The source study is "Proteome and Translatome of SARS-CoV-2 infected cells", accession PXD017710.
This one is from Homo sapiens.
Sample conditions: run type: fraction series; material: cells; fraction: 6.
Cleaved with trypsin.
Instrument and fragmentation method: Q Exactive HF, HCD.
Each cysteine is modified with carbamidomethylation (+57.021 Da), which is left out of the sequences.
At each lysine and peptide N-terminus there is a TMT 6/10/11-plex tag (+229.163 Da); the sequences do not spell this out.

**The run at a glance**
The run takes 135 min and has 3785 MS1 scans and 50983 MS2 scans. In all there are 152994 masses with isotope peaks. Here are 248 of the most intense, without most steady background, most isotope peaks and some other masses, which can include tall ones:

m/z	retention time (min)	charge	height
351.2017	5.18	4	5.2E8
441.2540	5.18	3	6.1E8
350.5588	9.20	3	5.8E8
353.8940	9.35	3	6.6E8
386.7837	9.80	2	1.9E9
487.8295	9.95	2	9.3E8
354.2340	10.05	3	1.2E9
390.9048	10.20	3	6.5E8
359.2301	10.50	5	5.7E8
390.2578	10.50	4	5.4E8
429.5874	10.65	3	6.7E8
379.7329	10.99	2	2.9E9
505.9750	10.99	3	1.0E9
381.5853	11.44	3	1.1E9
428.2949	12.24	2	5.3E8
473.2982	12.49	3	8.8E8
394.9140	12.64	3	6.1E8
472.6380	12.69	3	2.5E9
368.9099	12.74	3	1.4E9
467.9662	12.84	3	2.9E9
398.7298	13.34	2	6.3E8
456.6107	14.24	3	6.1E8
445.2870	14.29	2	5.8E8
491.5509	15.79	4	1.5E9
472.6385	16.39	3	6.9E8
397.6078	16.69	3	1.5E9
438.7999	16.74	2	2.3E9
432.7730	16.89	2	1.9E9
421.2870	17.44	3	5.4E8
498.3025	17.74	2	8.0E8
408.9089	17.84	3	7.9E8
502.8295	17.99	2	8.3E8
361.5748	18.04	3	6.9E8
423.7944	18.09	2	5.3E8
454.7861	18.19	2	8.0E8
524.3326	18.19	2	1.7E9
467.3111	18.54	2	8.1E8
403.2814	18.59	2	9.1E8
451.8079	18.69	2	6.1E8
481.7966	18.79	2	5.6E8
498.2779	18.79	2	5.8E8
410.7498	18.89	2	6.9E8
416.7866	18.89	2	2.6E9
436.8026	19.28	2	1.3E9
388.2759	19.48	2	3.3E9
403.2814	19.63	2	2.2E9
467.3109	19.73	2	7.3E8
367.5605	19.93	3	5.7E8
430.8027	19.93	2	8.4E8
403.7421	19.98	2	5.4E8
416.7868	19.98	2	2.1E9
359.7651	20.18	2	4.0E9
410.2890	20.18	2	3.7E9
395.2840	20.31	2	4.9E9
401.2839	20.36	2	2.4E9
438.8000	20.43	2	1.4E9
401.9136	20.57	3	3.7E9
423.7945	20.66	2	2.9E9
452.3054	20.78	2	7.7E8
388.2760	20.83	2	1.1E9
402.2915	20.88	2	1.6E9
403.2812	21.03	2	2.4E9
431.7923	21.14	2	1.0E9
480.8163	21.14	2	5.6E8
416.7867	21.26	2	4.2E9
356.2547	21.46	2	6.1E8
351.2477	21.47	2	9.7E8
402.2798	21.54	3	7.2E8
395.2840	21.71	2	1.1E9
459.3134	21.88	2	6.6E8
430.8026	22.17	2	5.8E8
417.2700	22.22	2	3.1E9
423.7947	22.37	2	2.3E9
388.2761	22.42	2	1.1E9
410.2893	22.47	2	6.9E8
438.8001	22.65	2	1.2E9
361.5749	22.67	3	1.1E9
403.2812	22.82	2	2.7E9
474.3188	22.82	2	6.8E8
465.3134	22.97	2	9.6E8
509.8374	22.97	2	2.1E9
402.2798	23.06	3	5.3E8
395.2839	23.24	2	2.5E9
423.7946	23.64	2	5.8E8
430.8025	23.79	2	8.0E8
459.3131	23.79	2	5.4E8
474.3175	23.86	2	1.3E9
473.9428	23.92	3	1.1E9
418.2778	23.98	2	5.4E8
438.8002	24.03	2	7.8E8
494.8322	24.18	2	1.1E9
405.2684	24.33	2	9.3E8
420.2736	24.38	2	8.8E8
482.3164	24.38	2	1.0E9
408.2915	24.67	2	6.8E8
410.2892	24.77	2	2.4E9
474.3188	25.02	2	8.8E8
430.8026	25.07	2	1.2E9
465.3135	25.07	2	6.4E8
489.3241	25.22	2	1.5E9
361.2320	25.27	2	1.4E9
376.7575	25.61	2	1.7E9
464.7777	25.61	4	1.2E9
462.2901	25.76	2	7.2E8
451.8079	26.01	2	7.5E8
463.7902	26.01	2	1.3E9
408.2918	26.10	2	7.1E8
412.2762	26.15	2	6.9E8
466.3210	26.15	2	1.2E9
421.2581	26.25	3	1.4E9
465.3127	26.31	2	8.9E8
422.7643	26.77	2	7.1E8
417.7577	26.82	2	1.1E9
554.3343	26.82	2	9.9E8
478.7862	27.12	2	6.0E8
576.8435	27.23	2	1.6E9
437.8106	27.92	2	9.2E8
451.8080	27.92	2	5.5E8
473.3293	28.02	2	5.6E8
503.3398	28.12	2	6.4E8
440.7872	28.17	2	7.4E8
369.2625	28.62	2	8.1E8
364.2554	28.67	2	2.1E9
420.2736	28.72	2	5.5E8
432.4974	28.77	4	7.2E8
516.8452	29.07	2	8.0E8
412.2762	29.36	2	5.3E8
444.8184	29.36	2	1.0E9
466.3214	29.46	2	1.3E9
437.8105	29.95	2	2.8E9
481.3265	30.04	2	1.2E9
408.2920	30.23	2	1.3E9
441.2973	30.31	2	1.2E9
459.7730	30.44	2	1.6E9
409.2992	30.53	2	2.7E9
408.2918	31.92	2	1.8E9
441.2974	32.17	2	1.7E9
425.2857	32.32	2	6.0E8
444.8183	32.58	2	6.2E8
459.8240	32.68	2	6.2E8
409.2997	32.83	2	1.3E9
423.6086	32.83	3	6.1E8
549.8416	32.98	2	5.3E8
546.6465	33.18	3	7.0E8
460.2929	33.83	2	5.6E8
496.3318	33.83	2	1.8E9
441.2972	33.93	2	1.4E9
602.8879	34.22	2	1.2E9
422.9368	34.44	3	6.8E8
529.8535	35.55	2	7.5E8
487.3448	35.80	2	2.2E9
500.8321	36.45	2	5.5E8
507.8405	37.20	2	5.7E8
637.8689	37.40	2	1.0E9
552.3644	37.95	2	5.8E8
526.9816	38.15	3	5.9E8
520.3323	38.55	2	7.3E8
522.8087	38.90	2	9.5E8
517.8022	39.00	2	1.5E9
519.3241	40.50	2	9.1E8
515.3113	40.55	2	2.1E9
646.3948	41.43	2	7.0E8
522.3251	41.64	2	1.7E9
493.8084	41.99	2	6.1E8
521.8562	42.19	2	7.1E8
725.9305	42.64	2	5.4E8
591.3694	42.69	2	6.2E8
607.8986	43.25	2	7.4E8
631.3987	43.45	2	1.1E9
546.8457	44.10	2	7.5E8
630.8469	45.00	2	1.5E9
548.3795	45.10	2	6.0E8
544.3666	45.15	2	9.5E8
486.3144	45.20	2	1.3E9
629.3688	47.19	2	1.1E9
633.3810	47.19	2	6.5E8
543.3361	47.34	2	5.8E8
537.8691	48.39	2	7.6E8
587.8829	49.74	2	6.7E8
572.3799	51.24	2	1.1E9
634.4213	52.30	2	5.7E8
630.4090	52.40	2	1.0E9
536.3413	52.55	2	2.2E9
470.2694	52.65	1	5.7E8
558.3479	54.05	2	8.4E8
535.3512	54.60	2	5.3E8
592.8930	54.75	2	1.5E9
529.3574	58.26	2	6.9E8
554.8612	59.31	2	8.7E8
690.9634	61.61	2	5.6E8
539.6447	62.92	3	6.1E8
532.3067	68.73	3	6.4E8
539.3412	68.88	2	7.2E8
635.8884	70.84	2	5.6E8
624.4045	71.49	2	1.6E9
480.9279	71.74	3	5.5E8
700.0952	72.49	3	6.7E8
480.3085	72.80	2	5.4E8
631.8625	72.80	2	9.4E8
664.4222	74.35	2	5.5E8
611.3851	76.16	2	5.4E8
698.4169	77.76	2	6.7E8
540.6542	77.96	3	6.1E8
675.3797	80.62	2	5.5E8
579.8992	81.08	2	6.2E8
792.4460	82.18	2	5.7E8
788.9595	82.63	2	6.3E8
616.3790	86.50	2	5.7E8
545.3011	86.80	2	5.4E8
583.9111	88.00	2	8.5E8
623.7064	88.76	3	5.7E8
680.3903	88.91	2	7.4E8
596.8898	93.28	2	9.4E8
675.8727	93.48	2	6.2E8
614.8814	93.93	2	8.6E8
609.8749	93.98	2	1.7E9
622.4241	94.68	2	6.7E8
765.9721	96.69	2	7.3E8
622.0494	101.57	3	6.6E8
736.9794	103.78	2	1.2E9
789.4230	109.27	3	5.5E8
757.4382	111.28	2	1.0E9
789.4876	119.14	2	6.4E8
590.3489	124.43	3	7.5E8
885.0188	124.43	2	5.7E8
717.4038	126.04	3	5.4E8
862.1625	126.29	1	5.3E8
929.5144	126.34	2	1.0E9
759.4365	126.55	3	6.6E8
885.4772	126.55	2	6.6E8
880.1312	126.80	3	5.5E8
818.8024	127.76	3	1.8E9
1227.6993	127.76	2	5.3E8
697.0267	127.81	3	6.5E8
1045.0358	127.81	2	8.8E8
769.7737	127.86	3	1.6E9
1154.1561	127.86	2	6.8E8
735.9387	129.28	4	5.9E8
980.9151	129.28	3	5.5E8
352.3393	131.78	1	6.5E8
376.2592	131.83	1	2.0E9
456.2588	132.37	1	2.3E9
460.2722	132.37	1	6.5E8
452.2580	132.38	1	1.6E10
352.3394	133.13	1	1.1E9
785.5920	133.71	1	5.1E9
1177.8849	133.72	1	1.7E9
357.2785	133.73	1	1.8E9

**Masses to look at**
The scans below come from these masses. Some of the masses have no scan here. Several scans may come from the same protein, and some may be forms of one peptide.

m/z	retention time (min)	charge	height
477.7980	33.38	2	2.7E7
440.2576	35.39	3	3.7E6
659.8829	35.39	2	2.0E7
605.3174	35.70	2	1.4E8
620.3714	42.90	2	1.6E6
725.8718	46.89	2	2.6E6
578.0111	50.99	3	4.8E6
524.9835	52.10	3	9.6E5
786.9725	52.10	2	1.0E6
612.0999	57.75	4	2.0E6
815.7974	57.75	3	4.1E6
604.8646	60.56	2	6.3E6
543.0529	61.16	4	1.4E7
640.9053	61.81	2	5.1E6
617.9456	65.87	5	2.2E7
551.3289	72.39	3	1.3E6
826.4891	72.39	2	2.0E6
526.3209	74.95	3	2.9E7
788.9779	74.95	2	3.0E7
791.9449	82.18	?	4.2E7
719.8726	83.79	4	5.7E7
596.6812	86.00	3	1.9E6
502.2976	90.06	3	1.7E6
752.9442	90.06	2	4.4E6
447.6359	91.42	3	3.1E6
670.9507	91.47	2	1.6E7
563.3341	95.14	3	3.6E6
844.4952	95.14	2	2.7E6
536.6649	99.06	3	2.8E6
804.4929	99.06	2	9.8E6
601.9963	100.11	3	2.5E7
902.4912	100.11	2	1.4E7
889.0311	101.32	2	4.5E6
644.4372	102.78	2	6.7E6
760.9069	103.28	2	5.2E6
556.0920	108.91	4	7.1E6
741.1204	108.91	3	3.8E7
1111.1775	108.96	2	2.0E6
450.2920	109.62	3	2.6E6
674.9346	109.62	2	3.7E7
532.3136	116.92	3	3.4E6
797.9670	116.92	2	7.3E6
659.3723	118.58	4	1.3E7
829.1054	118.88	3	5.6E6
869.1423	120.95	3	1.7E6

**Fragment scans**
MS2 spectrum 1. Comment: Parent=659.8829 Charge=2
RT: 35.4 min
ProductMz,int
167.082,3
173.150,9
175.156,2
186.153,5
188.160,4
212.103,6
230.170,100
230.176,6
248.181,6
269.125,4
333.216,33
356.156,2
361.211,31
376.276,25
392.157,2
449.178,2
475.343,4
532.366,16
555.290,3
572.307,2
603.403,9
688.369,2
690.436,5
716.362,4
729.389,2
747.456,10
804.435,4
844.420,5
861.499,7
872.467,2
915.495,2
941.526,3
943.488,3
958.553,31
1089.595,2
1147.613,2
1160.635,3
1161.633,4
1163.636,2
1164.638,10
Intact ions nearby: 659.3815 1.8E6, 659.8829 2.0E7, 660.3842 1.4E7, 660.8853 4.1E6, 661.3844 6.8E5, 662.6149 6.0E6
Assignments: 376.276 = y1 +K, 475.343 = y2 +V, 532.366 = y3 +G, 603.403 = y4 +A, 690.436 = y5 +S, 747.456 = y6 +G, 861.499 = y7 +N, 958.553 = y8 +P, 361.211 = b1 +M, 572.307 = b3 +PN, 716.362 = b5 +GS, 844.420 = b7 +AG, 943.488 = b8 +V, 941.526 = y8-17, 333.216 = a1, 688.369 = a5, 915.495 = a8, 212.103 = int. PN, 269.125 = int. PNG, 356.156 = int. PNGS, 230.170 = intact tag
Call: MPNGSAGVK
Confidence: 99%
Other contenders: none found
Source protein: Heat shock 70 kDa protein 4L (HSPA4L, O95757)

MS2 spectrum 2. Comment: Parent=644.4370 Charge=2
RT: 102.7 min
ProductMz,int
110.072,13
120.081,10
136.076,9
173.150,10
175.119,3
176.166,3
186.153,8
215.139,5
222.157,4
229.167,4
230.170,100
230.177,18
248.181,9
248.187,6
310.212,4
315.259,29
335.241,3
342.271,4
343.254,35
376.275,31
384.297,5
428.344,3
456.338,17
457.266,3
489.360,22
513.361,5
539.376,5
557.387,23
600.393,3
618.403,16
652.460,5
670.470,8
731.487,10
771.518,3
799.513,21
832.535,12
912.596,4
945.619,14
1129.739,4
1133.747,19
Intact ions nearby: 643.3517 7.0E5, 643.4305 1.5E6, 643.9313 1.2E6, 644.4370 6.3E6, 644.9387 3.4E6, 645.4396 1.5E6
Assignments: 376.275 = y1 +K, 489.360 = y2 +I, 618.403 = y3 +E, 731.487 = y4 +I, 832.535 = y5 +T, 945.619 = y6 +L, 343.254 = b1 +I, 456.338 = b2 +L, 557.387 = b3 +T, 670.470 = b4 +I, 799.513 = b5 +E, 912.596 = b6 +I, 600.393 = y3-18, 539.376 = b3-18, 652.460 = b4-18, 315.259 = a1, 428.344 = a2, 771.518 = a5, 215.139 = int. LT, 457.266 = int. LTIE, 230.170 = intact tag
Call: ILTIEIK
Confidence: 99%
Other contenders: none found
Source protein: DnaJ homolog subfamily B member 4 (DNAJB4, Q9UDY4)

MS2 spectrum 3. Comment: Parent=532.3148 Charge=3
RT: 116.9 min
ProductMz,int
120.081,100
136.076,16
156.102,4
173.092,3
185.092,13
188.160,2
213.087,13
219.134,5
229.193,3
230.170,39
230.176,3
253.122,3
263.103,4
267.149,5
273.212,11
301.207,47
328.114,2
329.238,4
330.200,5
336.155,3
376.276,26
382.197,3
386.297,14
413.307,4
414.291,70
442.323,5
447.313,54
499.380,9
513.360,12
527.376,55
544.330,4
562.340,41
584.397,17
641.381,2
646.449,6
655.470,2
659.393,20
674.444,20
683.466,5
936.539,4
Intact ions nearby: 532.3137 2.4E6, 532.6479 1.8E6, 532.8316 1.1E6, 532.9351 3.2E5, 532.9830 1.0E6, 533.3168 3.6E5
Assignments: 376.276 = y1 +K, 447.313 = y2 +A, 562.340 = y3 +D, 659.393 = y4 +P, 330.200 = y4(2+), 301.207 = b1 +A, 414.291 = b2 +I, 527.376 = b3 +I, 674.444 = b4 +F, 936.539 = b6 +FD, 544.330 = y3-18, 641.381 = y4-18, 273.212 = a1, 386.297 = a2, 499.380 = a3, 646.449 = a4, 185.092 = int. DP-28, 213.087 = int. DP, 263.103 = int. FD, 328.114 = int. DPD, 120.081 = immonium F, 230.170 = intact tag
Call: AIIFFDPDAK
Confidence: 99%
Other contenders: none found
Source protein: Hepatocyte nuclear factor 4-alpha (HNF4A, P41235)

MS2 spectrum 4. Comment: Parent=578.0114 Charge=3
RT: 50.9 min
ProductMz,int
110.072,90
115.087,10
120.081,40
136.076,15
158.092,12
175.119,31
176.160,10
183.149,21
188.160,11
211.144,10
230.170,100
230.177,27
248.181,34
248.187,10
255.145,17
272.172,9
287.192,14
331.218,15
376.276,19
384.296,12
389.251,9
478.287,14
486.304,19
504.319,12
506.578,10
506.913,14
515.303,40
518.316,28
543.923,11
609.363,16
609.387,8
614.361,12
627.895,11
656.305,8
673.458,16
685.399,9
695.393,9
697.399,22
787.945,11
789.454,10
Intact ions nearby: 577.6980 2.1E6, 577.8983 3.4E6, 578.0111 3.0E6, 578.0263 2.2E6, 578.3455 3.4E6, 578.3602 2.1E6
Assignments: 175.119 = y1 +R, 272.172 = y2 +P, 697.399 = y6, 609.363 = y8(2+) +YK, 287.192 = b1 +G, 515.303 = b3 +LD, 518.316 = b5(2+) +YK, 158.092 = y1-17, 255.145 = y2-17, 136.076 = immonium Y, 230.170 = intact tag
Call: GLDYKPIQSPR
Confidence: 99%
Other contenders: none found
Source protein: Isoform 2 of Myomegalin (PDE4DIP, Q5VU43-2) (or a close relative)

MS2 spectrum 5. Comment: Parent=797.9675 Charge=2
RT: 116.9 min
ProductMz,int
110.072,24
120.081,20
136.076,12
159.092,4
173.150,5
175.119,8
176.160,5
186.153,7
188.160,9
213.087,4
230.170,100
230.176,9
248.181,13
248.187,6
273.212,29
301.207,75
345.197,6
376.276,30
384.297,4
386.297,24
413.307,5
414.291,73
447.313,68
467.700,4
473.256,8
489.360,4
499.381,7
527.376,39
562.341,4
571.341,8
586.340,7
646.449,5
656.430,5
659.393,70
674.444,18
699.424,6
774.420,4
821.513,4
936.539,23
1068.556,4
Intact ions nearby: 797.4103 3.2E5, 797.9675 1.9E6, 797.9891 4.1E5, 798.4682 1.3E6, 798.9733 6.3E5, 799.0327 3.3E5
Same neutral mass as scan 3, in a different charge state and at about the same time. Shared peaks include that scan's b2, b3, b4, b6, y1, y2, y3 and y4.
Assignments: 376.276 = y1 +K, 447.313 = y2 +A, 562.341 = y3 +D, 659.393 = y4 +P, 774.420 = y5 +D, 1068.556 = y7 +FF, 301.207 = b1 +A, 414.291 = b2 +I, 527.376 = b3 +I, 674.444 = b4 +F, 821.513 = b5 +F, 936.539 = b6 +D, 656.430 = b4-18, 273.212 = a1, 386.297 = a2, 499.381 = a3, 646.449 = a4, 213.087 = int. DP, 120.081 = immonium F, 230.170 = intact tag
Call: AIIFFDPDAK
Confidence: 99%
Other contenders: none found
Source protein: Hepatocyte nuclear factor 4-alpha (HNF4A, P41235)

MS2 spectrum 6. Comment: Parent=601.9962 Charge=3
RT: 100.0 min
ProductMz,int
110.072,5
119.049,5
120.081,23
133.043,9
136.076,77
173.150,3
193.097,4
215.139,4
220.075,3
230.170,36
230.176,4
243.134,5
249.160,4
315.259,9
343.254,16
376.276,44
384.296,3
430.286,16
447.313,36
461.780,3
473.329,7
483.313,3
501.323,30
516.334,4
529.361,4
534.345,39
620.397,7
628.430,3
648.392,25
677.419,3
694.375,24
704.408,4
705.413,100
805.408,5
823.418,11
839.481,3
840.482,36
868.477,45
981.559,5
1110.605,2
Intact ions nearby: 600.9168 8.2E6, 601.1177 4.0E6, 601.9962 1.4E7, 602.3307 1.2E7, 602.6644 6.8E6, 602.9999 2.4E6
Assignments: 376.276 = y1 +K, 447.313 = y2 +A, 534.345 = y3 +S, 694.375 = y4 +C, 823.418 = y5 +E, 343.254 = b1 +I, 430.286 = b2 +S, 501.323 = b3 +A, 648.392 = b4 +F, 705.413 = b5 +G, 868.477 = b6 +Y, 981.559 = b7 +L, 1110.605 = b8 +E, 516.334 = y3-18, 805.408 = y5-18, 483.313 = b3-18, 315.259 = a1, 473.329 = a3, 620.397 = a4, 677.419 = a5, 840.482 = a6, 215.139 = int. LE-28, 243.134 = int. LE, 120.081 = immonium F, 133.043 = immonium C(cam), 136.076 = immonium Y, 230.170 = intact tag
Call: ISAFGYLECSAK
Confidence: 99%
Other contenders: none found
Source protein: Rho-related GTP-binding protein RhoC (RHOC, P08134)

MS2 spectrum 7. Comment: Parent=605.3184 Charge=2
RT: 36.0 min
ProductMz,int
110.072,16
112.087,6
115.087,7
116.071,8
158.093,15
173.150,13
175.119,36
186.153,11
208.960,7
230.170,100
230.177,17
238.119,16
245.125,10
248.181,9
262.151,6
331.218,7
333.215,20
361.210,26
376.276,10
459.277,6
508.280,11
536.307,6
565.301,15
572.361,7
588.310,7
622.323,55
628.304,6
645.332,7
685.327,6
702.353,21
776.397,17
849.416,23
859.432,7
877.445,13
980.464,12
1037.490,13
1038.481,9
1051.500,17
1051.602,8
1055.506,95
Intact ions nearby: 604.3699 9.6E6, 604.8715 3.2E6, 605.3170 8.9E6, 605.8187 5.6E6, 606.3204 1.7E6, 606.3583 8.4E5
Assignments: 175.119 = y1 +R, 262.151 = y2 +S, 588.310 = y6, 645.332 = y7 +G, 702.353 = y8 +G, 849.416 = y9 +F, 361.210 = b1 +M, 508.280 = b2 +F, 565.301 = b3 +G, 622.323 = b4 +G, 776.397 = b6 +PG, 877.445 = b7 +T, 158.093 = y1-17, 245.125 = y2-17, 628.304 = y7-17, 685.327 = y8-17, 859.432 = b7-18, 333.215 = a1, 112.087 = immonium R-17, 230.170 = intact tag
Call: MFGGPGTASR
Confidence: 99%
Other contenders: none found
Source protein: Vimentin (VIM, P08670)

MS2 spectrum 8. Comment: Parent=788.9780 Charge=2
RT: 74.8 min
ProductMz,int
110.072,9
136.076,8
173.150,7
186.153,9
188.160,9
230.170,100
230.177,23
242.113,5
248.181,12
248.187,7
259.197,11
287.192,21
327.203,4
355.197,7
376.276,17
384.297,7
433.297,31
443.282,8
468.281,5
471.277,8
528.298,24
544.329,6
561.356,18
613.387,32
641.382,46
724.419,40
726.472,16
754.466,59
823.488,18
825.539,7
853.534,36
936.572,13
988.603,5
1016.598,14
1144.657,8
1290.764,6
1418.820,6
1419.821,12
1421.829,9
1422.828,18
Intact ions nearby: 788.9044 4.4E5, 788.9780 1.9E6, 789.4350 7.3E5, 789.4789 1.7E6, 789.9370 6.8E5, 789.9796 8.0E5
Assignments: 376.276 = y1 +K, 433.297 = y2 +G, 561.356 = y3 +Q, 724.419 = y4 +Y, 823.488 = y5 +V, 936.572 = y6 +L, 1290.764 = y10, 287.192 = b1 +G, 471.277 = b3 +PS, 528.298 = b4 +G, 641.382 = b5 +L, 754.466 = b6 +L, 853.534 = b7 +V, 1016.598 = b8 +Y, 1144.657 = b9 +Q, 544.329 = y3-17, 259.197 = a1, 443.282 = a3, 613.387 = a5, 726.472 = a6, 825.539 = a7, 988.603 = a8, 242.113 = int. PSG, 355.197 = int. PSGL, 468.281 = int. PSGLL, 136.076 = immonium Y, 230.170 = intact tag
Call: GPSGLLVYQGK
Confidence: 99%
Other contenders: none found
Source protein: NADH-cytochrome b5 reductase 3 (CYB5R3, P00387)

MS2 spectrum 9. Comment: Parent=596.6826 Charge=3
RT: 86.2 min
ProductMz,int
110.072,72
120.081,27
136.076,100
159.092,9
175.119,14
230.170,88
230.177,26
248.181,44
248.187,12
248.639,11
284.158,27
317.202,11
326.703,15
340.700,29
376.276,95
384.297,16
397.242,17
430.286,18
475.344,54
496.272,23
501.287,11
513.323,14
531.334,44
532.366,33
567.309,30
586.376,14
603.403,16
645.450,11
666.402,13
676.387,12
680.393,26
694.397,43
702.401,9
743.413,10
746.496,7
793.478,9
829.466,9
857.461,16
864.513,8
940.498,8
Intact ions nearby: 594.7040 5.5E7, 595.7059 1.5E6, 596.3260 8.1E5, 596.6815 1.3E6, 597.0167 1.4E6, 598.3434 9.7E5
Assignments: 376.276 = y1 +K, 475.344 = y2 +V, 603.403 = y3 +Q, 317.202 = b1 +S, 430.286 = b2 +L, 531.334 = b3 +T, 694.397 = b4 +Y, 857.461 = b5 +Y, 586.376 = y3-17, 513.323 = b3-18, 676.387 = b4-18, 940.498 = b6-18, 666.402 = a4, 829.466 = a5, 136.076 = immonium Y, 230.170 = intact tag
Call: SLTYYTNLQVK
Confidence: 99%
Other contenders: none found
Source protein: Mechanosensitive cation channel TMEM63A (TMEM63A, O94886)

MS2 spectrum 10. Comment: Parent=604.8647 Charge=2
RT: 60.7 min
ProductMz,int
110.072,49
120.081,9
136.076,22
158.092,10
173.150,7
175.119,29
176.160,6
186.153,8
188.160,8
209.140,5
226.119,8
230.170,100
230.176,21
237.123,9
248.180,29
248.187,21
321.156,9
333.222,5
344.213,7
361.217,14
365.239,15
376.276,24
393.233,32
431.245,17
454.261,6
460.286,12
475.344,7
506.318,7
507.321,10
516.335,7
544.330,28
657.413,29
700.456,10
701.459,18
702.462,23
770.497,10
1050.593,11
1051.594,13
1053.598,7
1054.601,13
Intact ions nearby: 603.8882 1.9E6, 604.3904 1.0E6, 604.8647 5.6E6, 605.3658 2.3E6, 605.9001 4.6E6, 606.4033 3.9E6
Assignments: 175.119 = y1 +R, 344.213 = b1 +N, 431.245 = b2 +S, 544.330 = b3 +I, 657.413 = b4 +I, 770.497 = b5 +L, 158.092 = y1-17, 321.156 = y2-17, 516.335 = a3, 136.076 = immonium Y, 230.170 = intact tag
Call: NSIILTYR
Confidence: 99%
Other contenders: none found
Source protein: Cleavage and polyadenylation specificity factor subunit 2 (CPSF2, Q9P2I0)

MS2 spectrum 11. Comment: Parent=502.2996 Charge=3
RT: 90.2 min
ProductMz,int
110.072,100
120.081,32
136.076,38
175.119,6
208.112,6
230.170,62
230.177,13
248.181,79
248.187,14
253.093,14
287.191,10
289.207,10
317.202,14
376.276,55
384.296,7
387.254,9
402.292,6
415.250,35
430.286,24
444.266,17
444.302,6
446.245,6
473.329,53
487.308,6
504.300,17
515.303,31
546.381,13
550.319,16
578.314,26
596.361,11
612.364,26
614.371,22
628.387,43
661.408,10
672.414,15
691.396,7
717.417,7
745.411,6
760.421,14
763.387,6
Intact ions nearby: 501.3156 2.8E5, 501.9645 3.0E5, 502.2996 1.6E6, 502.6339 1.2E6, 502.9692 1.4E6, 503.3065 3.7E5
Assignments: 376.276 = y1 +K, 546.381 = y3 +GL, 661.408 = y4 +D, 317.202 = b1 +S, 430.286 = b2 +I, 614.371 = b4 +PS, 745.411 = b5 +M, 596.361 = b4-18, 289.207 = a1, 402.292 = a2, 717.417 = a5, 230.170 = intact tag
Call: SIPSMVDGLK
Confidence: 90%
Other contenders: VDALMSSVPK 5%
Another sequence also explains some of the peaks.

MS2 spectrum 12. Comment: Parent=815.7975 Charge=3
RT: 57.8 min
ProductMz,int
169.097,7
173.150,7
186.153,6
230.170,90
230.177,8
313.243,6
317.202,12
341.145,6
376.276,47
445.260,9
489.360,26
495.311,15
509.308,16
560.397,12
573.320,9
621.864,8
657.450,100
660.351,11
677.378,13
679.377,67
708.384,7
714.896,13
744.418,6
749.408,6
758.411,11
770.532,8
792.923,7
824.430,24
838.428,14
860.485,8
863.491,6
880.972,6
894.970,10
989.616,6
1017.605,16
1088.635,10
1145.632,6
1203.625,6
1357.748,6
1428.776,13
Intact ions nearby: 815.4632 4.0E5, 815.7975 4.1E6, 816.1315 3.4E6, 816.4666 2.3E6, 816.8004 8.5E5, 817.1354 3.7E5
Assignments: 376.276 = y1 +K, 489.360 = y2 +L, 560.397 = y3 +A, 657.450 = y4 +P, 770.532 = y5 +L, 1088.635 = y8 +ASC, 317.202 = b1 +S, 445.260 = b2 +Q, 573.320 = b3 +Q, 660.351 = b4 +S, 1017.605 = b5 +K, 509.308 = b5(2+), 621.864 = b7(2+) +PQ, 1357.748 = b8 +D, 679.377 = b8(2+), 1428.776 = b9 +A, 714.896 = b9(2+), 758.411 = b10(2+) +S, 838.428 = b11(2+) +C, 894.970 = b12(2+) +L, 749.408 = b10-18(2+), 989.616 = a5, 169.097 = int. PA, 341.145 = int. PQD, 230.170 = intact tag
Call: SQQSKPQDASCLPALK
Confidence: 99%
Other contenders: none found
Source protein: Presequence protease, mitochondrial (PITRM1, Q5JRX3)

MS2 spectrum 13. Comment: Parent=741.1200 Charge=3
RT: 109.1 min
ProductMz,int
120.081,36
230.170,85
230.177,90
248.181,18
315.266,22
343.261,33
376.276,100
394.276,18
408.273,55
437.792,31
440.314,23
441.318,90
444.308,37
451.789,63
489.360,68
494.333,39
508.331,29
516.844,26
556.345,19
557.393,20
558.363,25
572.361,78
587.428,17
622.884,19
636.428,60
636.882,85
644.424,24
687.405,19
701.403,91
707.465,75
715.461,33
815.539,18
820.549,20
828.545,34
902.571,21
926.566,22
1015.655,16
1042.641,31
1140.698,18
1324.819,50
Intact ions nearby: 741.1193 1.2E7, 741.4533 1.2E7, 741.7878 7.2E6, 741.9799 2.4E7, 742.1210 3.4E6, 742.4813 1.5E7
Assignments: 376.276 = y1 +K, 489.360 = y2 +L, 636.428 = y3 +F, 707.465 = y4 +A, 820.549 = y5 +I, 587.428 = b1 +K, 815.539 = b3 +VE, 408.273 = b3(2+), 902.571 = b4 +S, 451.789 = b4(2+), 1015.655 = b5 +L, 508.331 = b5(2+), 572.361 = b6(2+) +Q, 636.882 = b7(2+) +E, 701.403 = b8(2+) +E, 120.081 = immonium F, 230.170 = intact tag
Call: KVESLQEEIAFLK
Confidence: 99%
Other contenders: none found
Source protein: Vimentin (VIM, P08670)

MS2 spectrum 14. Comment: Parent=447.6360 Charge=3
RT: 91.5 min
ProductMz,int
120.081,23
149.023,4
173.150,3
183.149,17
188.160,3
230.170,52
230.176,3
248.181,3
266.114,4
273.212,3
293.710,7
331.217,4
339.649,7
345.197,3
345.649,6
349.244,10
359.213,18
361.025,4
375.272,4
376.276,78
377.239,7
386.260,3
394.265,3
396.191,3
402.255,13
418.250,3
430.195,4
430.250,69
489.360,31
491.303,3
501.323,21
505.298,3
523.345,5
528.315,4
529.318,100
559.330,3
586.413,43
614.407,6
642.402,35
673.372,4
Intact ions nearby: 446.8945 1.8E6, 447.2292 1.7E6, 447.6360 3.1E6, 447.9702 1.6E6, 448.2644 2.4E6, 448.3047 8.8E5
Assignments: 376.276 = y1 +K, 489.360 = y2 +I, 586.413 = y3 +P, 293.710 = y3(2+), 359.213 = b1 +E, 430.250 = b2 +A, 529.318 = b3 +V, 642.402 = b4 +I, 331.217 = a1, 402.255 = a2, 501.323 = a3, 614.407 = a4, 230.170 = intact tag
Call: EAVILPIK
Confidence: 99%
Other contenders: none found
Source protein: Vacuolar protein sorting-associated protein 4A (VPS4A, Q9UN37) (or a close relative)

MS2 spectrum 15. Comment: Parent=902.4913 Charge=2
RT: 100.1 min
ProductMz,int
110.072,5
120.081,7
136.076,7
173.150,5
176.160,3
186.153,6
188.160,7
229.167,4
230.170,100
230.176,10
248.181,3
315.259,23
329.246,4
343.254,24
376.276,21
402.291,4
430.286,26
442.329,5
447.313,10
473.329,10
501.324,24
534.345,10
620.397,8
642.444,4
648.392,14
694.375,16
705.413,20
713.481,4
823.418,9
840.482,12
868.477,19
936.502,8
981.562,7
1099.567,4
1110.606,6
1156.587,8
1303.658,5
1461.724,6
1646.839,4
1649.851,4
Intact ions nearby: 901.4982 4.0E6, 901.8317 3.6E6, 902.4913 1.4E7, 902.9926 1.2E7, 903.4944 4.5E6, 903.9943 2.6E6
The same neutral mass as scan 6, at another charge and at about the same time. The peaks in common include scan 6's b6, b7, b8, y1, y2, y3, y4 and y5.
Assignments: 376.276 = y1 +K, 447.313 = y2 +A, 534.345 = y3 +S, 694.375 = y4 +C, 823.418 = y5 +E, 936.502 = y6 +L, 1099.567 = y7 +Y, 1156.587 = y8 +G, 1303.658 = y9 +F, 1461.724 = y11 +SA, 343.254 = b1 +I, 430.286 = b2 +S, 501.324 = b3 +A, 648.392 = b4 +F, 705.413 = b5 +G, 868.477 = b6 +Y, 981.562 = b7 +L, 1110.606 = b8 +E, 315.259 = a1, 402.291 = a2, 473.329 = a3, 620.397 = a4, 840.482 = a6, 120.081 = immonium F, 136.076 = immonium Y, 230.170 = intact tag
Call: ISAFGYLECSAK
Confidence: 99%
Other contenders: none found
Source protein: Rho-related GTP-binding protein RhoC (RHOC, P08134)

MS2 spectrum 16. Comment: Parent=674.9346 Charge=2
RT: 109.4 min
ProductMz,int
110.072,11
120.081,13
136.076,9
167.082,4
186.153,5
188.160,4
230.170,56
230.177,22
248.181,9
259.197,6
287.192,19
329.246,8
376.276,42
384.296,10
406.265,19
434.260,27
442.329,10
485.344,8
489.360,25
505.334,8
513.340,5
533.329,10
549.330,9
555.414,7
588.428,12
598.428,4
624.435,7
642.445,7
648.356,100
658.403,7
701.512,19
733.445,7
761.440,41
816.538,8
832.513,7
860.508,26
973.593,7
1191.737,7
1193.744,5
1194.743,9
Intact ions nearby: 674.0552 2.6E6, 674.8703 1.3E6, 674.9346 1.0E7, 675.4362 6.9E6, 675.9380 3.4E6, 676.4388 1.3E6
Assignments: 376.276 = y1 +K, 489.360 = y2 +I, 588.428 = y3 +V, 701.512 = y4 +L, 816.538 = y5 +D, 287.192 = b1 +G, 434.260 = b2 +F, 533.329 = b3 +V, 648.356 = b4 +D, 761.440 = b5 +L, 860.508 = b6 +V, 973.593 = b7 +I, 259.197 = a1, 406.265 = a2, 505.334 = a3, 733.445 = a5, 832.513 = a6, 120.081 = immonium F, 230.170 = intact tag
Call: GFVDLVIK
Confidence: 99%
Other contenders: none found
Source protein: NADH-cytochrome b5 reductase 3 (CYB5R3, P00387)

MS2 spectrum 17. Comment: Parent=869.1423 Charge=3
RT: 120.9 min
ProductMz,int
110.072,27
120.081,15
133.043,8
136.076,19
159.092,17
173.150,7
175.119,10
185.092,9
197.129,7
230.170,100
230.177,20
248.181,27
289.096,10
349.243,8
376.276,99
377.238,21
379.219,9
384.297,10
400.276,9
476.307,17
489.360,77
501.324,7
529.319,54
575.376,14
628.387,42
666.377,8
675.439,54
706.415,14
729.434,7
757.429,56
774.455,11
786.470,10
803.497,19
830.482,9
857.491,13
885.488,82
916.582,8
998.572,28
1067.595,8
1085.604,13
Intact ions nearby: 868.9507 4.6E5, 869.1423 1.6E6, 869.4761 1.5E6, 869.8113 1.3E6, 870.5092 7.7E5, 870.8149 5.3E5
Assignments: 376.276 = y1 +K, 489.360 = y2 +L, 675.439 = y3 +W, 803.497 = y4 +Q, 916.582 = y5 +L, 400.276 = b2 +GL, 529.319 = b3 +E, 628.387 = b4 +V, 757.429 = b5 +E, 885.488 = b6 +Q, 998.572 = b7 +L, 1085.604 = b8 +S, 786.470 = y4-17, 1067.595 = b8-18, 501.324 = a3, 729.434 = a5, 857.491 = a6, 289.096 = int. CQ, 133.043 = immonium C(cam), 159.092 = immonium W, 230.170 = intact tag
Call: GLEVEQLSTTCQNLQWLK
Confidence: 99%
Other contenders: none found
Source protein: Isoform 2 of Myomegalin (PDE4DIP, Q5VU43-2) (or a close relative)

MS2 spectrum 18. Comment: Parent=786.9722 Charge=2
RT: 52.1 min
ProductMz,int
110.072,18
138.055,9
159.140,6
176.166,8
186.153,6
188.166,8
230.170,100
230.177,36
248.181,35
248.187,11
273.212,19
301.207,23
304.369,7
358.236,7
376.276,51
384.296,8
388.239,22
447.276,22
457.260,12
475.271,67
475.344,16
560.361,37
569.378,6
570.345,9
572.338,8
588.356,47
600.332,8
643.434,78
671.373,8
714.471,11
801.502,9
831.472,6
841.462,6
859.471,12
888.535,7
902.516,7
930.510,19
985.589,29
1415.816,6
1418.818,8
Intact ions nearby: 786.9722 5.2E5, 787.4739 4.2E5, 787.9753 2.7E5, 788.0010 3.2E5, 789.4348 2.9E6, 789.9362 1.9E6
Assignments: 376.276 = y1 +K, 475.344 = y2 +V, 643.434 = y4 +PA, 714.471 = y5 +A, 801.502 = y6 +S, 888.535 = y7 +S, 985.589 = y8 +P, 301.207 = b1 +A, 388.239 = b2 +S, 475.271 = b3 +S, 588.356 = b4 +L, 859.471 = b7 +PSS, 930.510 = b8 +A, 457.260 = b3-18, 570.345 = b4-18, 841.462 = b7-18, 273.212 = a1, 447.276 = a3, 560.361 = a4, 831.472 = a7, 902.516 = a8, 230.170 = intact tag
Call: ASSLPSSAPAVK
Confidence: 99%
Other contenders: none found
Source protein: Zinc finger protein 318 (ZNF318, Q5VUA4)

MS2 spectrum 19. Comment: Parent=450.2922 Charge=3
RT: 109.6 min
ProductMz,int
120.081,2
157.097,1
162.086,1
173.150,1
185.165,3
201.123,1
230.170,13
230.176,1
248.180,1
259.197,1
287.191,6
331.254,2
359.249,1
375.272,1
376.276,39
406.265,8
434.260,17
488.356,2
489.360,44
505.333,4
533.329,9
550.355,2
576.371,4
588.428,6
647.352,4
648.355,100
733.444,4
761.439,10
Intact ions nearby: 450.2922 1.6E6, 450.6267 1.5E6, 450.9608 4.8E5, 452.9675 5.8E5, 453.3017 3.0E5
Same neutral mass as scan 16, at another charge and at about the same time. Shared peaks include scan 16's b1, b2, b3, b4, b5, y1, y2 and y3.
Assignments: 376.276 = y1 +K, 489.360 = y2 +I, 588.428 = y3 +V, 287.191 = b1 +G, 434.260 = b2 +F, 533.329 = b3 +V, 648.355 = b4 +D, 761.439 = b5 +L, 359.249 = y1-17, 259.197 = a1, 406.265 = a2, 505.333 = a3, 733.444 = a5, 120.081 = immonium F, 230.170 = intact tag
Call: GFVDLVIK
Confidence: 99%
Other contenders: none found
Source protein: NADH-cytochrome b5 reductase 3 (CYB5R3, P00387)

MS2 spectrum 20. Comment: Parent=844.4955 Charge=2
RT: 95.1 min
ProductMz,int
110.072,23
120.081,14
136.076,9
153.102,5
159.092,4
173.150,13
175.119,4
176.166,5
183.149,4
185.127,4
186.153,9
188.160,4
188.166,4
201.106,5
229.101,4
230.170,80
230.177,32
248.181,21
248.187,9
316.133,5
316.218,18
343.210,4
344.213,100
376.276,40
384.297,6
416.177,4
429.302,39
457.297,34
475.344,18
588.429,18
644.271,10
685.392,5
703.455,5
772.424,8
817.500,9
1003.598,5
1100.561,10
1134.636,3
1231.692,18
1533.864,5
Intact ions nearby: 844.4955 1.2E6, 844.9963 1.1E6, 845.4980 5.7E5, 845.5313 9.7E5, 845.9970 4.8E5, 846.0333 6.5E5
Assignments: 376.276 = y1 +K, 475.344 = y2 +V, 588.429 = y3 +I, 703.455 = y4 +D, 817.500 = y5 +N, 1003.598 = y7 +SV, 1134.636 = y8 +M, 1231.692 = y9 +P, 344.213 = b1 +N, 457.297 = b2 +I, 685.392 = b4 +PM, 772.424 = b5 +S, 1100.561 = b8 +VND, 316.218 = a1, 429.302 = a2, 201.106 = int. PM-28, 229.101 = int. PM, 316.133 = int. PMS, 416.177 = int. SVND, 644.271 = int. PMSVND, 230.170 = intact tag
Call: NIPMSVNDIVK
Confidence: 99%
Other contenders: none found
Source protein: DnaJ homolog subfamily B member 4 (DNAJB4, Q9UDY4)

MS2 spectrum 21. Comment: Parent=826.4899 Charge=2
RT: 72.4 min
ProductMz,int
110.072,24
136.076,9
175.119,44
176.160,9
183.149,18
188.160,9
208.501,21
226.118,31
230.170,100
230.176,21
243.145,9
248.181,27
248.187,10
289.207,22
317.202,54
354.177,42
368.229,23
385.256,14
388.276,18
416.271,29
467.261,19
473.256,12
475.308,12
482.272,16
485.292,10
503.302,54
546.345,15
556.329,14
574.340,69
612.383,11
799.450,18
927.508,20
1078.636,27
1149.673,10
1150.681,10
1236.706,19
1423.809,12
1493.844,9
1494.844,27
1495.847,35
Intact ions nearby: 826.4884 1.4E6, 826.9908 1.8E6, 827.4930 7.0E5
Assignments: 175.119 = y1 +R, 385.256 = y3 +PI, 612.383 = y5 +IN, 1078.636 = y9, 1149.673 = y10 +A, 1236.706 = y11 +S, 317.202 = b1 +S, 416.271 = b2 +V, 503.302 = b3 +S, 574.340 = b4 +A, 799.450 = b6 +PQ, 927.508 = b7 +Q, 368.229 = y3-17, 482.272 = y4-17, 485.292 = b3-18, 556.329 = b4-18, 289.207 = a1, 388.276 = a2, 475.308 = a3, 546.345 = a4, 226.118 = int. PQ, 354.177 = int. PQQ, 467.261 = int. PQQI, 230.170 = intact tag, 1150.681 = y10 iso1
Call: SVSAPQQIINPIR
Confidence: 99%
Other contenders: none found
Source protein: Insulin receptor substrate 1 (IRS1, P35568)

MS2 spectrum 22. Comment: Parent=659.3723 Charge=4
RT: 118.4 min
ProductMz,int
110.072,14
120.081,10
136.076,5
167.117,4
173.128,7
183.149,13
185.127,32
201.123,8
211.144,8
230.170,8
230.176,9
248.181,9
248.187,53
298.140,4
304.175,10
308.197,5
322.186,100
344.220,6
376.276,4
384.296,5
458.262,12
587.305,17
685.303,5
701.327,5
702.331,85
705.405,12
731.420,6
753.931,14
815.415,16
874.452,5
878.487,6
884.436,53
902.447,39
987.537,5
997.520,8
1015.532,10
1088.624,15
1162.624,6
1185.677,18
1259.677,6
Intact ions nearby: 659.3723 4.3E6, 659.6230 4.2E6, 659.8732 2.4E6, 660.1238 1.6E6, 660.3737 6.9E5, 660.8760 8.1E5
Assignments: none made
Call: not identified

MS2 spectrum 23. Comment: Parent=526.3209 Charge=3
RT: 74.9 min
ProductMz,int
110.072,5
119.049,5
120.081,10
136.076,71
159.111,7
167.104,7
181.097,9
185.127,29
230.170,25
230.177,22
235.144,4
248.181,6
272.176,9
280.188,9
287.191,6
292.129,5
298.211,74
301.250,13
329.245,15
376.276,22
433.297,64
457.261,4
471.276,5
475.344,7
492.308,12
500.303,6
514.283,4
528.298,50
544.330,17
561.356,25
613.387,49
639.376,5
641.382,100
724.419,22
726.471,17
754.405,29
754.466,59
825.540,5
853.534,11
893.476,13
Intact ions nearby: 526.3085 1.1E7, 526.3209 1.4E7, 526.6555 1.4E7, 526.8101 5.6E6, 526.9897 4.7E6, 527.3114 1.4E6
The same neutral mass as scan 8, at another charge and at about the same time. Shared peaks include scan 8's b4, b5, b6, b7, y1, y2, y3 and y4.
Assignments: 376.276 = y1 +K, 433.297 = y2 +G, 561.356 = y3 +Q, 724.419 = y4 +Y, 287.191 = b1 +G, 471.276 = b3 +PS, 528.298 = b4 +G, 641.382 = b5 +L, 754.466 = b6 +L, 853.534 = b7 +V, 544.330 = y3-17, 500.303 = a4, 613.387 = a5, 726.471 = a6, 825.540 = a7, 292.129 = int. YQ, 136.076 = immonium Y, 230.170 = intact tag
Call: GPSGLLVYQGK
Confidence: 99%
Other contenders: none found
Source protein: NADH-cytochrome b5 reductase 3 (CYB5R3, P00387)

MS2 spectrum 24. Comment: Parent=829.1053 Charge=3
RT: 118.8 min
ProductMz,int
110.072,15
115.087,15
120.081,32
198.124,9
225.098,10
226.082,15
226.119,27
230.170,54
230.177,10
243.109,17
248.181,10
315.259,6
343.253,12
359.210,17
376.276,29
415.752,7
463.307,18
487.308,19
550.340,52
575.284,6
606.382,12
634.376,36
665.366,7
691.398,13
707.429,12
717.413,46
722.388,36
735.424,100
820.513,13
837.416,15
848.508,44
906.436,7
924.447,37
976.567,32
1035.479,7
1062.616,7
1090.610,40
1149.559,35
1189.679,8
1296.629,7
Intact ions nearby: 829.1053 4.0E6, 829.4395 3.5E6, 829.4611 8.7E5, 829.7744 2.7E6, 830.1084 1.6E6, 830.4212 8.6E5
Assignments: 376.276 = y1 +K, 463.307 = y2 +S, 550.340 = y3 +S, 665.366 = y4 +D, 722.388 = y5 +G, 837.416 = y6 +D, 924.447 = y7 +S, 1149.559 = y9 +PQ, 575.284 = y9(2+), 1296.629 = y10 +F, 343.253 = b1 +I, 487.308 = b3 +GS, 634.376 = b4 +F, 735.424 = b5 +T, 848.508 = b6 +I, 976.567 = b7 +Q, 1090.610 = b8 +N, 1189.679 = b9 +V, 906.436 = y7-18, 1035.479 = y8-17, 717.413 = b5-18, 315.259 = a1, 606.382 = a4, 707.429 = a5, 820.513 = a6, 1062.616 = a8, 198.124 = int. PQ-28, 226.119 = int. PQ, 243.109 = int. QN, 120.081 = immonium F, 230.170 = intact tag
Call: IGSFTIQNVFPQSDGDSSK
Confidence: 99%
Other contenders: none found
Source protein: Heat shock 70 kDa protein 4L (HSPA4L, O95757)

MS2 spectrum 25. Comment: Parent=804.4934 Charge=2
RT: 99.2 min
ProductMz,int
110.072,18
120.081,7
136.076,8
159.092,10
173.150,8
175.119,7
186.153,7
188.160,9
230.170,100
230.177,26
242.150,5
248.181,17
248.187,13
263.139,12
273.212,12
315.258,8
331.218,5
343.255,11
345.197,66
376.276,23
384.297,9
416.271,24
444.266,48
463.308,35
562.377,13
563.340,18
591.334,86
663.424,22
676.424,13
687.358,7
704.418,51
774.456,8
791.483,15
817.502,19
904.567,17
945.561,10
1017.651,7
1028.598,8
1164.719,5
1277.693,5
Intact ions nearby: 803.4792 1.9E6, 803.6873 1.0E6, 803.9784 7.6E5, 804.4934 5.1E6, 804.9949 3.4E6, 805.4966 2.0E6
Assignments: 376.276 = y1 +K, 463.308 = y2 +S, 562.377 = y3 +V, 663.424 = y4 +T, 791.483 = y5 +Q, 904.567 = y6 +I, 1017.651 = y7 +I, 1164.719 = y8 +F, 345.197 = b1 +D, 444.266 = b2 +V, 591.334 = b3 +F, 704.418 = b4 +I, 817.502 = b5 +I, 945.561 = b6 +Q, 774.456 = y5-17, 1028.598 = b7-18, 416.271 = a2, 563.340 = a3, 676.424 = a4, 242.150 = int. IQ, 120.081 = immonium F, 230.170 = intact tag
Call: DVFIIQTVSK
Confidence: 99%
Other contenders: none found
Source protein: Phosphoribosyl pyrophosphate synthase-associated protein 2 (PRPSAP2, O60256)

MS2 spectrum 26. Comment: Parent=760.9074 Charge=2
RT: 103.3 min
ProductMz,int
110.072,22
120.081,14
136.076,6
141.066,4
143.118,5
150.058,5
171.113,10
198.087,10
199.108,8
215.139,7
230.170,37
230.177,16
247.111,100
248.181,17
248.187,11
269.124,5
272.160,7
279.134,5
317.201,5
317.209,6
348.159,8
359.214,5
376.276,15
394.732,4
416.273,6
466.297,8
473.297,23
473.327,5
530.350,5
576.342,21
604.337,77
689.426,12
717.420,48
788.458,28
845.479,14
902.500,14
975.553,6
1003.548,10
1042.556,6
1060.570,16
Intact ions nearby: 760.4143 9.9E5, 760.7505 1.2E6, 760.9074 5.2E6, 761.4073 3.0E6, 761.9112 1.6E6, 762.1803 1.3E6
Assignments: 150.058 = y1 +M, 247.111 = y2 +P, 348.159 = y3 +T, 317.201 = b1 +S, 416.273 = b2 +V, 473.297 = b3 +G, 604.337 = b4 +M, 717.420 = b5 +I, 788.458 = b6 +A, 845.479 = b7 +G, 902.500 = b8 +G, 1003.548 = b9 +T, 1060.570 = b10 +G, 1042.556 = b10-18, 576.342 = a4, 689.426 = a5, 975.553 = a9, 143.118 = int. GI-28, 171.113 = int. GI, 199.108 = int. TP, 215.139 = int. IT, 272.160 = int. TGI, 230.170 = intact tag
Call: SVGMIAGGTGITPM
Confidence: 99%
Other contenders: none found
Source protein: NADH-cytochrome b5 reductase 3 (CYB5R3, P00387)

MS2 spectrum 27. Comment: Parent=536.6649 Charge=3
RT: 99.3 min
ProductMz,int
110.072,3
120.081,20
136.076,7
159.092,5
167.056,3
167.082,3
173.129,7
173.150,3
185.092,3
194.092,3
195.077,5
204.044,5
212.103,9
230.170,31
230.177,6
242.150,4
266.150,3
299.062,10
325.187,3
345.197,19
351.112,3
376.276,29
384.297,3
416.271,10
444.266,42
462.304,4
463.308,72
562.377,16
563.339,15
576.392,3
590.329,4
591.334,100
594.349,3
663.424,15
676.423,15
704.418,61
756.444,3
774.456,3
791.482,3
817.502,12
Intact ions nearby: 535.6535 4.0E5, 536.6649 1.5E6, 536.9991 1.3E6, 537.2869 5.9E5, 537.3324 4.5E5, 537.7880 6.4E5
The same neutral mass as scan 25, at another charge and at about the same time. The peaks in common include that scan's b3, b4, b5, y1, y2, y3, y4 and y5.
Assignments: 376.276 = y1 +K, 463.308 = y2 +S, 562.377 = y3 +V, 663.424 = y4 +T, 791.482 = y5 +Q, 345.197 = b1 +D, 444.266 = b2 +V, 591.334 = b3 +F, 704.418 = b4 +I, 817.502 = b5 +I, 774.456 = y5-17, 416.271 = a2, 563.339 = a3, 676.423 = a4, 242.150 = int. IQ, 120.081 = immonium F, 230.170 = intact tag
Call: DVFIIQTVSK
Confidence: 99%
Other contenders: none found
Source protein: Phosphoribosyl pyrophosphate synthase-associated protein 2 (PRPSAP2, O60256)

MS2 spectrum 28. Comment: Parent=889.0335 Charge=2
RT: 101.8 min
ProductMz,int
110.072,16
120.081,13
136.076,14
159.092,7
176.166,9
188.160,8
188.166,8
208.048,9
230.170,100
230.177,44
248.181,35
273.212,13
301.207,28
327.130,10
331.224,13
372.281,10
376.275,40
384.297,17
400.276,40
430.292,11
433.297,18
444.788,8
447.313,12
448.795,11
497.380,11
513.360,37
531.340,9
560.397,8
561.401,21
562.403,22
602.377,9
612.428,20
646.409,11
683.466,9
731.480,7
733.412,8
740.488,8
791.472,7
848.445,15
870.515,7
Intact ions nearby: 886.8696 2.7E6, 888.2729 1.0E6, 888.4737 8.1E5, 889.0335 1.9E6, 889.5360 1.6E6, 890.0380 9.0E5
Assignments: 376.275 = y1 +K, 433.297 = y2 +G, 646.409 = y4 +NV, 301.207 = b1 +A, 400.276 = b2 +V, 513.360 = b3 +L, 612.428 = b4 +V, 683.466 = b5 +A, 740.488 = b6 +G, 273.212 = a1, 372.281 = a2, 136.076 = immonium Y, 230.170 = intact tag
Call: AVLVAGLYDNVGK
Confidence: 99%
Other contenders: none found
Source protein: ATP-dependent RNA helicase DHX29 (DHX29, Q7Z478)

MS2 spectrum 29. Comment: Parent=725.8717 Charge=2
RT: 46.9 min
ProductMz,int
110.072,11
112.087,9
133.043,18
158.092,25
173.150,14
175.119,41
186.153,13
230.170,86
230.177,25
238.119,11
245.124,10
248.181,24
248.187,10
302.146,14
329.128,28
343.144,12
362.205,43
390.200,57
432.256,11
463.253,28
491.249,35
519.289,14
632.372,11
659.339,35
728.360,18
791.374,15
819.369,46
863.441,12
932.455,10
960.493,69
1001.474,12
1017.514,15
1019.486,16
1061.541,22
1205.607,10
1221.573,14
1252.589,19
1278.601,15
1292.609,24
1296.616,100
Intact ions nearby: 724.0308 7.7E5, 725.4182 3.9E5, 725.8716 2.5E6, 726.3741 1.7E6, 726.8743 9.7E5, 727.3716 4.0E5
Assignments: 175.119 = y1 +R, 432.256 = y4 +LGS, 519.289 = y5 +S, 632.372 = y6 +I, 863.441 = y8 +AC, 960.493 = y9 +P, 1061.541 = y10 +T, 390.200 = b1 +C, 491.249 = b2 +T, 659.339 = b4 +PA, 819.369 = b5 +C, 932.455 = b6 +I, 1019.486 = b7 +S, 158.092 = y1-17, 245.124 = y2-17, 302.146 = y3-17, 1001.474 = b7-18, 362.205 = a1, 463.253 = a2, 791.374 = a5, 329.128 = int. PAC, 112.087 = immonium R-17, 133.043 = immonium C(cam), 230.170 = intact tag
Call: CTPACISLGSR
Confidence: 99%
Other contenders: none found
Source protein: Heat shock 70 kDa protein 4L (HSPA4L, O95757)

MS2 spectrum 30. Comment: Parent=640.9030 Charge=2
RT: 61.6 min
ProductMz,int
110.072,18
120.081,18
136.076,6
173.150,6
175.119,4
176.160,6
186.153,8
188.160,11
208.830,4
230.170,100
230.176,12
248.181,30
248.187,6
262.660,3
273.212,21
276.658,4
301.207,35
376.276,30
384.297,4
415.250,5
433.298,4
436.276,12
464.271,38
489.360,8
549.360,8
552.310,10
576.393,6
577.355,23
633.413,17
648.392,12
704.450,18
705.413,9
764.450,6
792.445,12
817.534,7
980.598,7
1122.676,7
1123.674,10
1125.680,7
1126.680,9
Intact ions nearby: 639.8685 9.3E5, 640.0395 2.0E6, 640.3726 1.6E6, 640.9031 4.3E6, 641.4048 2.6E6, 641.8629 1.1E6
Assignments: 376.276 = y1 +K, 489.360 = y2 +I, 576.393 = y3 +S, 633.413 = y4 +G, 704.450 = y5 +A, 817.534 = y6 +L, 980.598 = y7 +Y, 301.207 = b1 +A, 464.271 = b2 +Y, 577.355 = b3 +L, 648.392 = b4 +A, 705.413 = b5 +G, 792.445 = b6 +S, 273.212 = a1, 436.276 = a2, 549.360 = a3, 764.450 = a6, 136.076 = immonium Y, 230.170 = intact tag
Call: AYLAGSIK
Confidence: 99%
Other contenders: none found
Source protein: DENN domain-containing protein 10 (DENND10, Q8TCE6)

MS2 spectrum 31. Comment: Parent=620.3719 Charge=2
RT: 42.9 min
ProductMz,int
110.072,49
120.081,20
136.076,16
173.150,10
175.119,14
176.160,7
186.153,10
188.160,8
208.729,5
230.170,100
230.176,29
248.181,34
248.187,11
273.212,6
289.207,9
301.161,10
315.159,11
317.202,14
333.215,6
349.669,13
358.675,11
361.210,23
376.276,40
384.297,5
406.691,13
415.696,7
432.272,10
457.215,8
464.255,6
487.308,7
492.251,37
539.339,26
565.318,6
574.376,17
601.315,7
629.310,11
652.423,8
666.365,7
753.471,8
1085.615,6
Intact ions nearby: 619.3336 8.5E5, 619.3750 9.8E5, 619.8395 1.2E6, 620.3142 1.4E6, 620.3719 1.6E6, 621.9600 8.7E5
Assignments: 376.276 = y1 +K, 574.376 = y3 +PT, 317.202 = b1 +S, 565.318 = b3 +FT, 666.365 = b4 +T, 289.207 = a1, 120.081 = immonium F, 230.170 = intact tag
Call: SFTTPTK
Confidence: 90%
Other contenders: none found
Source protein: Serine/threonine-protein kinase MRCK alpha (CDC42BPA, Q5VT25) (or a close relative)

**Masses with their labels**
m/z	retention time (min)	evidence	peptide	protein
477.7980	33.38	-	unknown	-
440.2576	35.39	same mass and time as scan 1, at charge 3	MPNGSAGVK	HSPA4L
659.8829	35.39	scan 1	MPNGSAGVK	HSPA4L
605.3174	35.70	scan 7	MFGGPGTASR	VIM
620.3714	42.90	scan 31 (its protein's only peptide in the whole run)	SFTTPTK	CDC42BPA (or a close relative) (rests on one peptide)
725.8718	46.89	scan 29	CTPACISLGSR	HSPA4L
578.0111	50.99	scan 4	GLDYKPIQSPR	PDE4DIP (or a close relative)
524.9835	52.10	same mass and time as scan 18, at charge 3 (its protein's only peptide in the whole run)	ASSLPSSAPAVK	ZNF318 (rests on one peptide)
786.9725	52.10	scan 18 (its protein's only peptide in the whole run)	ASSLPSSAPAVK	ZNF318 (rests on one peptide)
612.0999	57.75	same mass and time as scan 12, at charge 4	SQQSKPQDASCLPALK	PITRM1
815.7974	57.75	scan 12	SQQSKPQDASCLPALK	PITRM1
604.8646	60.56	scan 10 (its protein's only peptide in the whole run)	NSIILTYR	CPSF2 (rests on one peptide)
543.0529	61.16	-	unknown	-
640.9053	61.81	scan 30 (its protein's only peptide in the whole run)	AYLAGSIK	DENND10 (rests on one peptide)
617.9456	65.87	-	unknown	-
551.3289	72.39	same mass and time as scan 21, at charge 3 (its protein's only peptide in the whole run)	SVSAPQQIINPIR	IRS1 (rests on one peptide)
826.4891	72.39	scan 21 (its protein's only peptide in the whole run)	SVSAPQQIINPIR	IRS1 (rests on one peptide)
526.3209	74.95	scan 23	GPSGLLVYQGK	CYB5R3
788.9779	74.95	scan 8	GPSGLLVYQGK	CYB5R3
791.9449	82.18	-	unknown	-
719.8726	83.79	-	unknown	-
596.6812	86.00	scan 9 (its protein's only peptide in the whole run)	SLTYYTNLQVK	TMEM63A (rests on one peptide)
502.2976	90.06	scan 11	SIPSMVDGLK	-
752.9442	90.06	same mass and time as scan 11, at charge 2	SIPSMVDGLK	-
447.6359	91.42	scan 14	EAVILPIK	VPS4A (or a close relative)
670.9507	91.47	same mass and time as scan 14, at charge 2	EAVILPIK	VPS4A (or a close relative)
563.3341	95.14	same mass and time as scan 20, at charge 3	NIPMSVNDIVK	DNAJB4
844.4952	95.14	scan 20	NIPMSVNDIVK	DNAJB4
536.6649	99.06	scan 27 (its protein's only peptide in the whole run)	DVFIIQTVSK	PRPSAP2 (rests on one peptide)
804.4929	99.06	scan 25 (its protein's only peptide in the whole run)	DVFIIQTVSK	PRPSAP2 (rests on one peptide)
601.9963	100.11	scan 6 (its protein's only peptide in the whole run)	ISAFGYLECSAK	RHOC (rests on one peptide)
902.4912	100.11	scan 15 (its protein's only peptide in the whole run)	ISAFGYLECSAK	RHOC (rests on one peptide)
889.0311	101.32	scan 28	AVLVAGLYDNVGK	DHX29
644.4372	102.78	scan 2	ILTIEIK	DNAJB4
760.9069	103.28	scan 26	SVGMIAGGTGITPM	CYB5R3
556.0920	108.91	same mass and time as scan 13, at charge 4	KVESLQEEIAFLK	VIM
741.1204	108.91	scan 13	KVESLQEEIAFLK	VIM
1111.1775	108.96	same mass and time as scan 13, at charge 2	KVESLQEEIAFLK	VIM
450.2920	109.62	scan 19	GFVDLVIK	CYB5R3
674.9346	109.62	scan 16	GFVDLVIK	CYB5R3
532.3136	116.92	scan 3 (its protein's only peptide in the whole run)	AIIFFDPDAK	HNF4A (rests on one peptide)
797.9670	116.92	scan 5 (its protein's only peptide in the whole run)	AIIFFDPDAK	HNF4A (rests on one peptide)
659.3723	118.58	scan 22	unknown	-
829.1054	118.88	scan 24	IGSFTIQNVFPQSDGDSSK	HSPA4L
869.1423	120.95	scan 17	GLEVEQLSTTCQNLQWLK	PDE4DIP (or a close relative)

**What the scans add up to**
- Scans 1, 24 and 29: 3 peptides of Heat shock 70 kDa protein 4L (HSPA4L, O95757). These scans cover residues 34-44, 94-102 and 459-477 of its 839 residues.
- Scans 2 and 20: 2 peptides of DnaJ homolog subfamily B member 4 (DNAJB4, Q9UDY4). These scans cover residues 199-205 and 276-286 of its 337 residues.
- Scans 4 and 17: 2 peptides of Isoform 2 of Myomegalin (PDE4DIP, Q5VU43-2). These scans cover residues 297-307 and 708-725 of its 1132 residues. Each could also come from a close relative.
- Scans 7 and 13: 2 peptides of Vimentin (VIM, P08670). These scans cover residues 14-23 and 223-235 of its 466 residues.
- Scans 8, 16, 19, 23 and 26: 3 peptides of NADH-cytochrome b5 reductase 3 (CYB5R3, P00387). These scans cover residues 104-111, 144-154 and 174-187 of its 301 residues.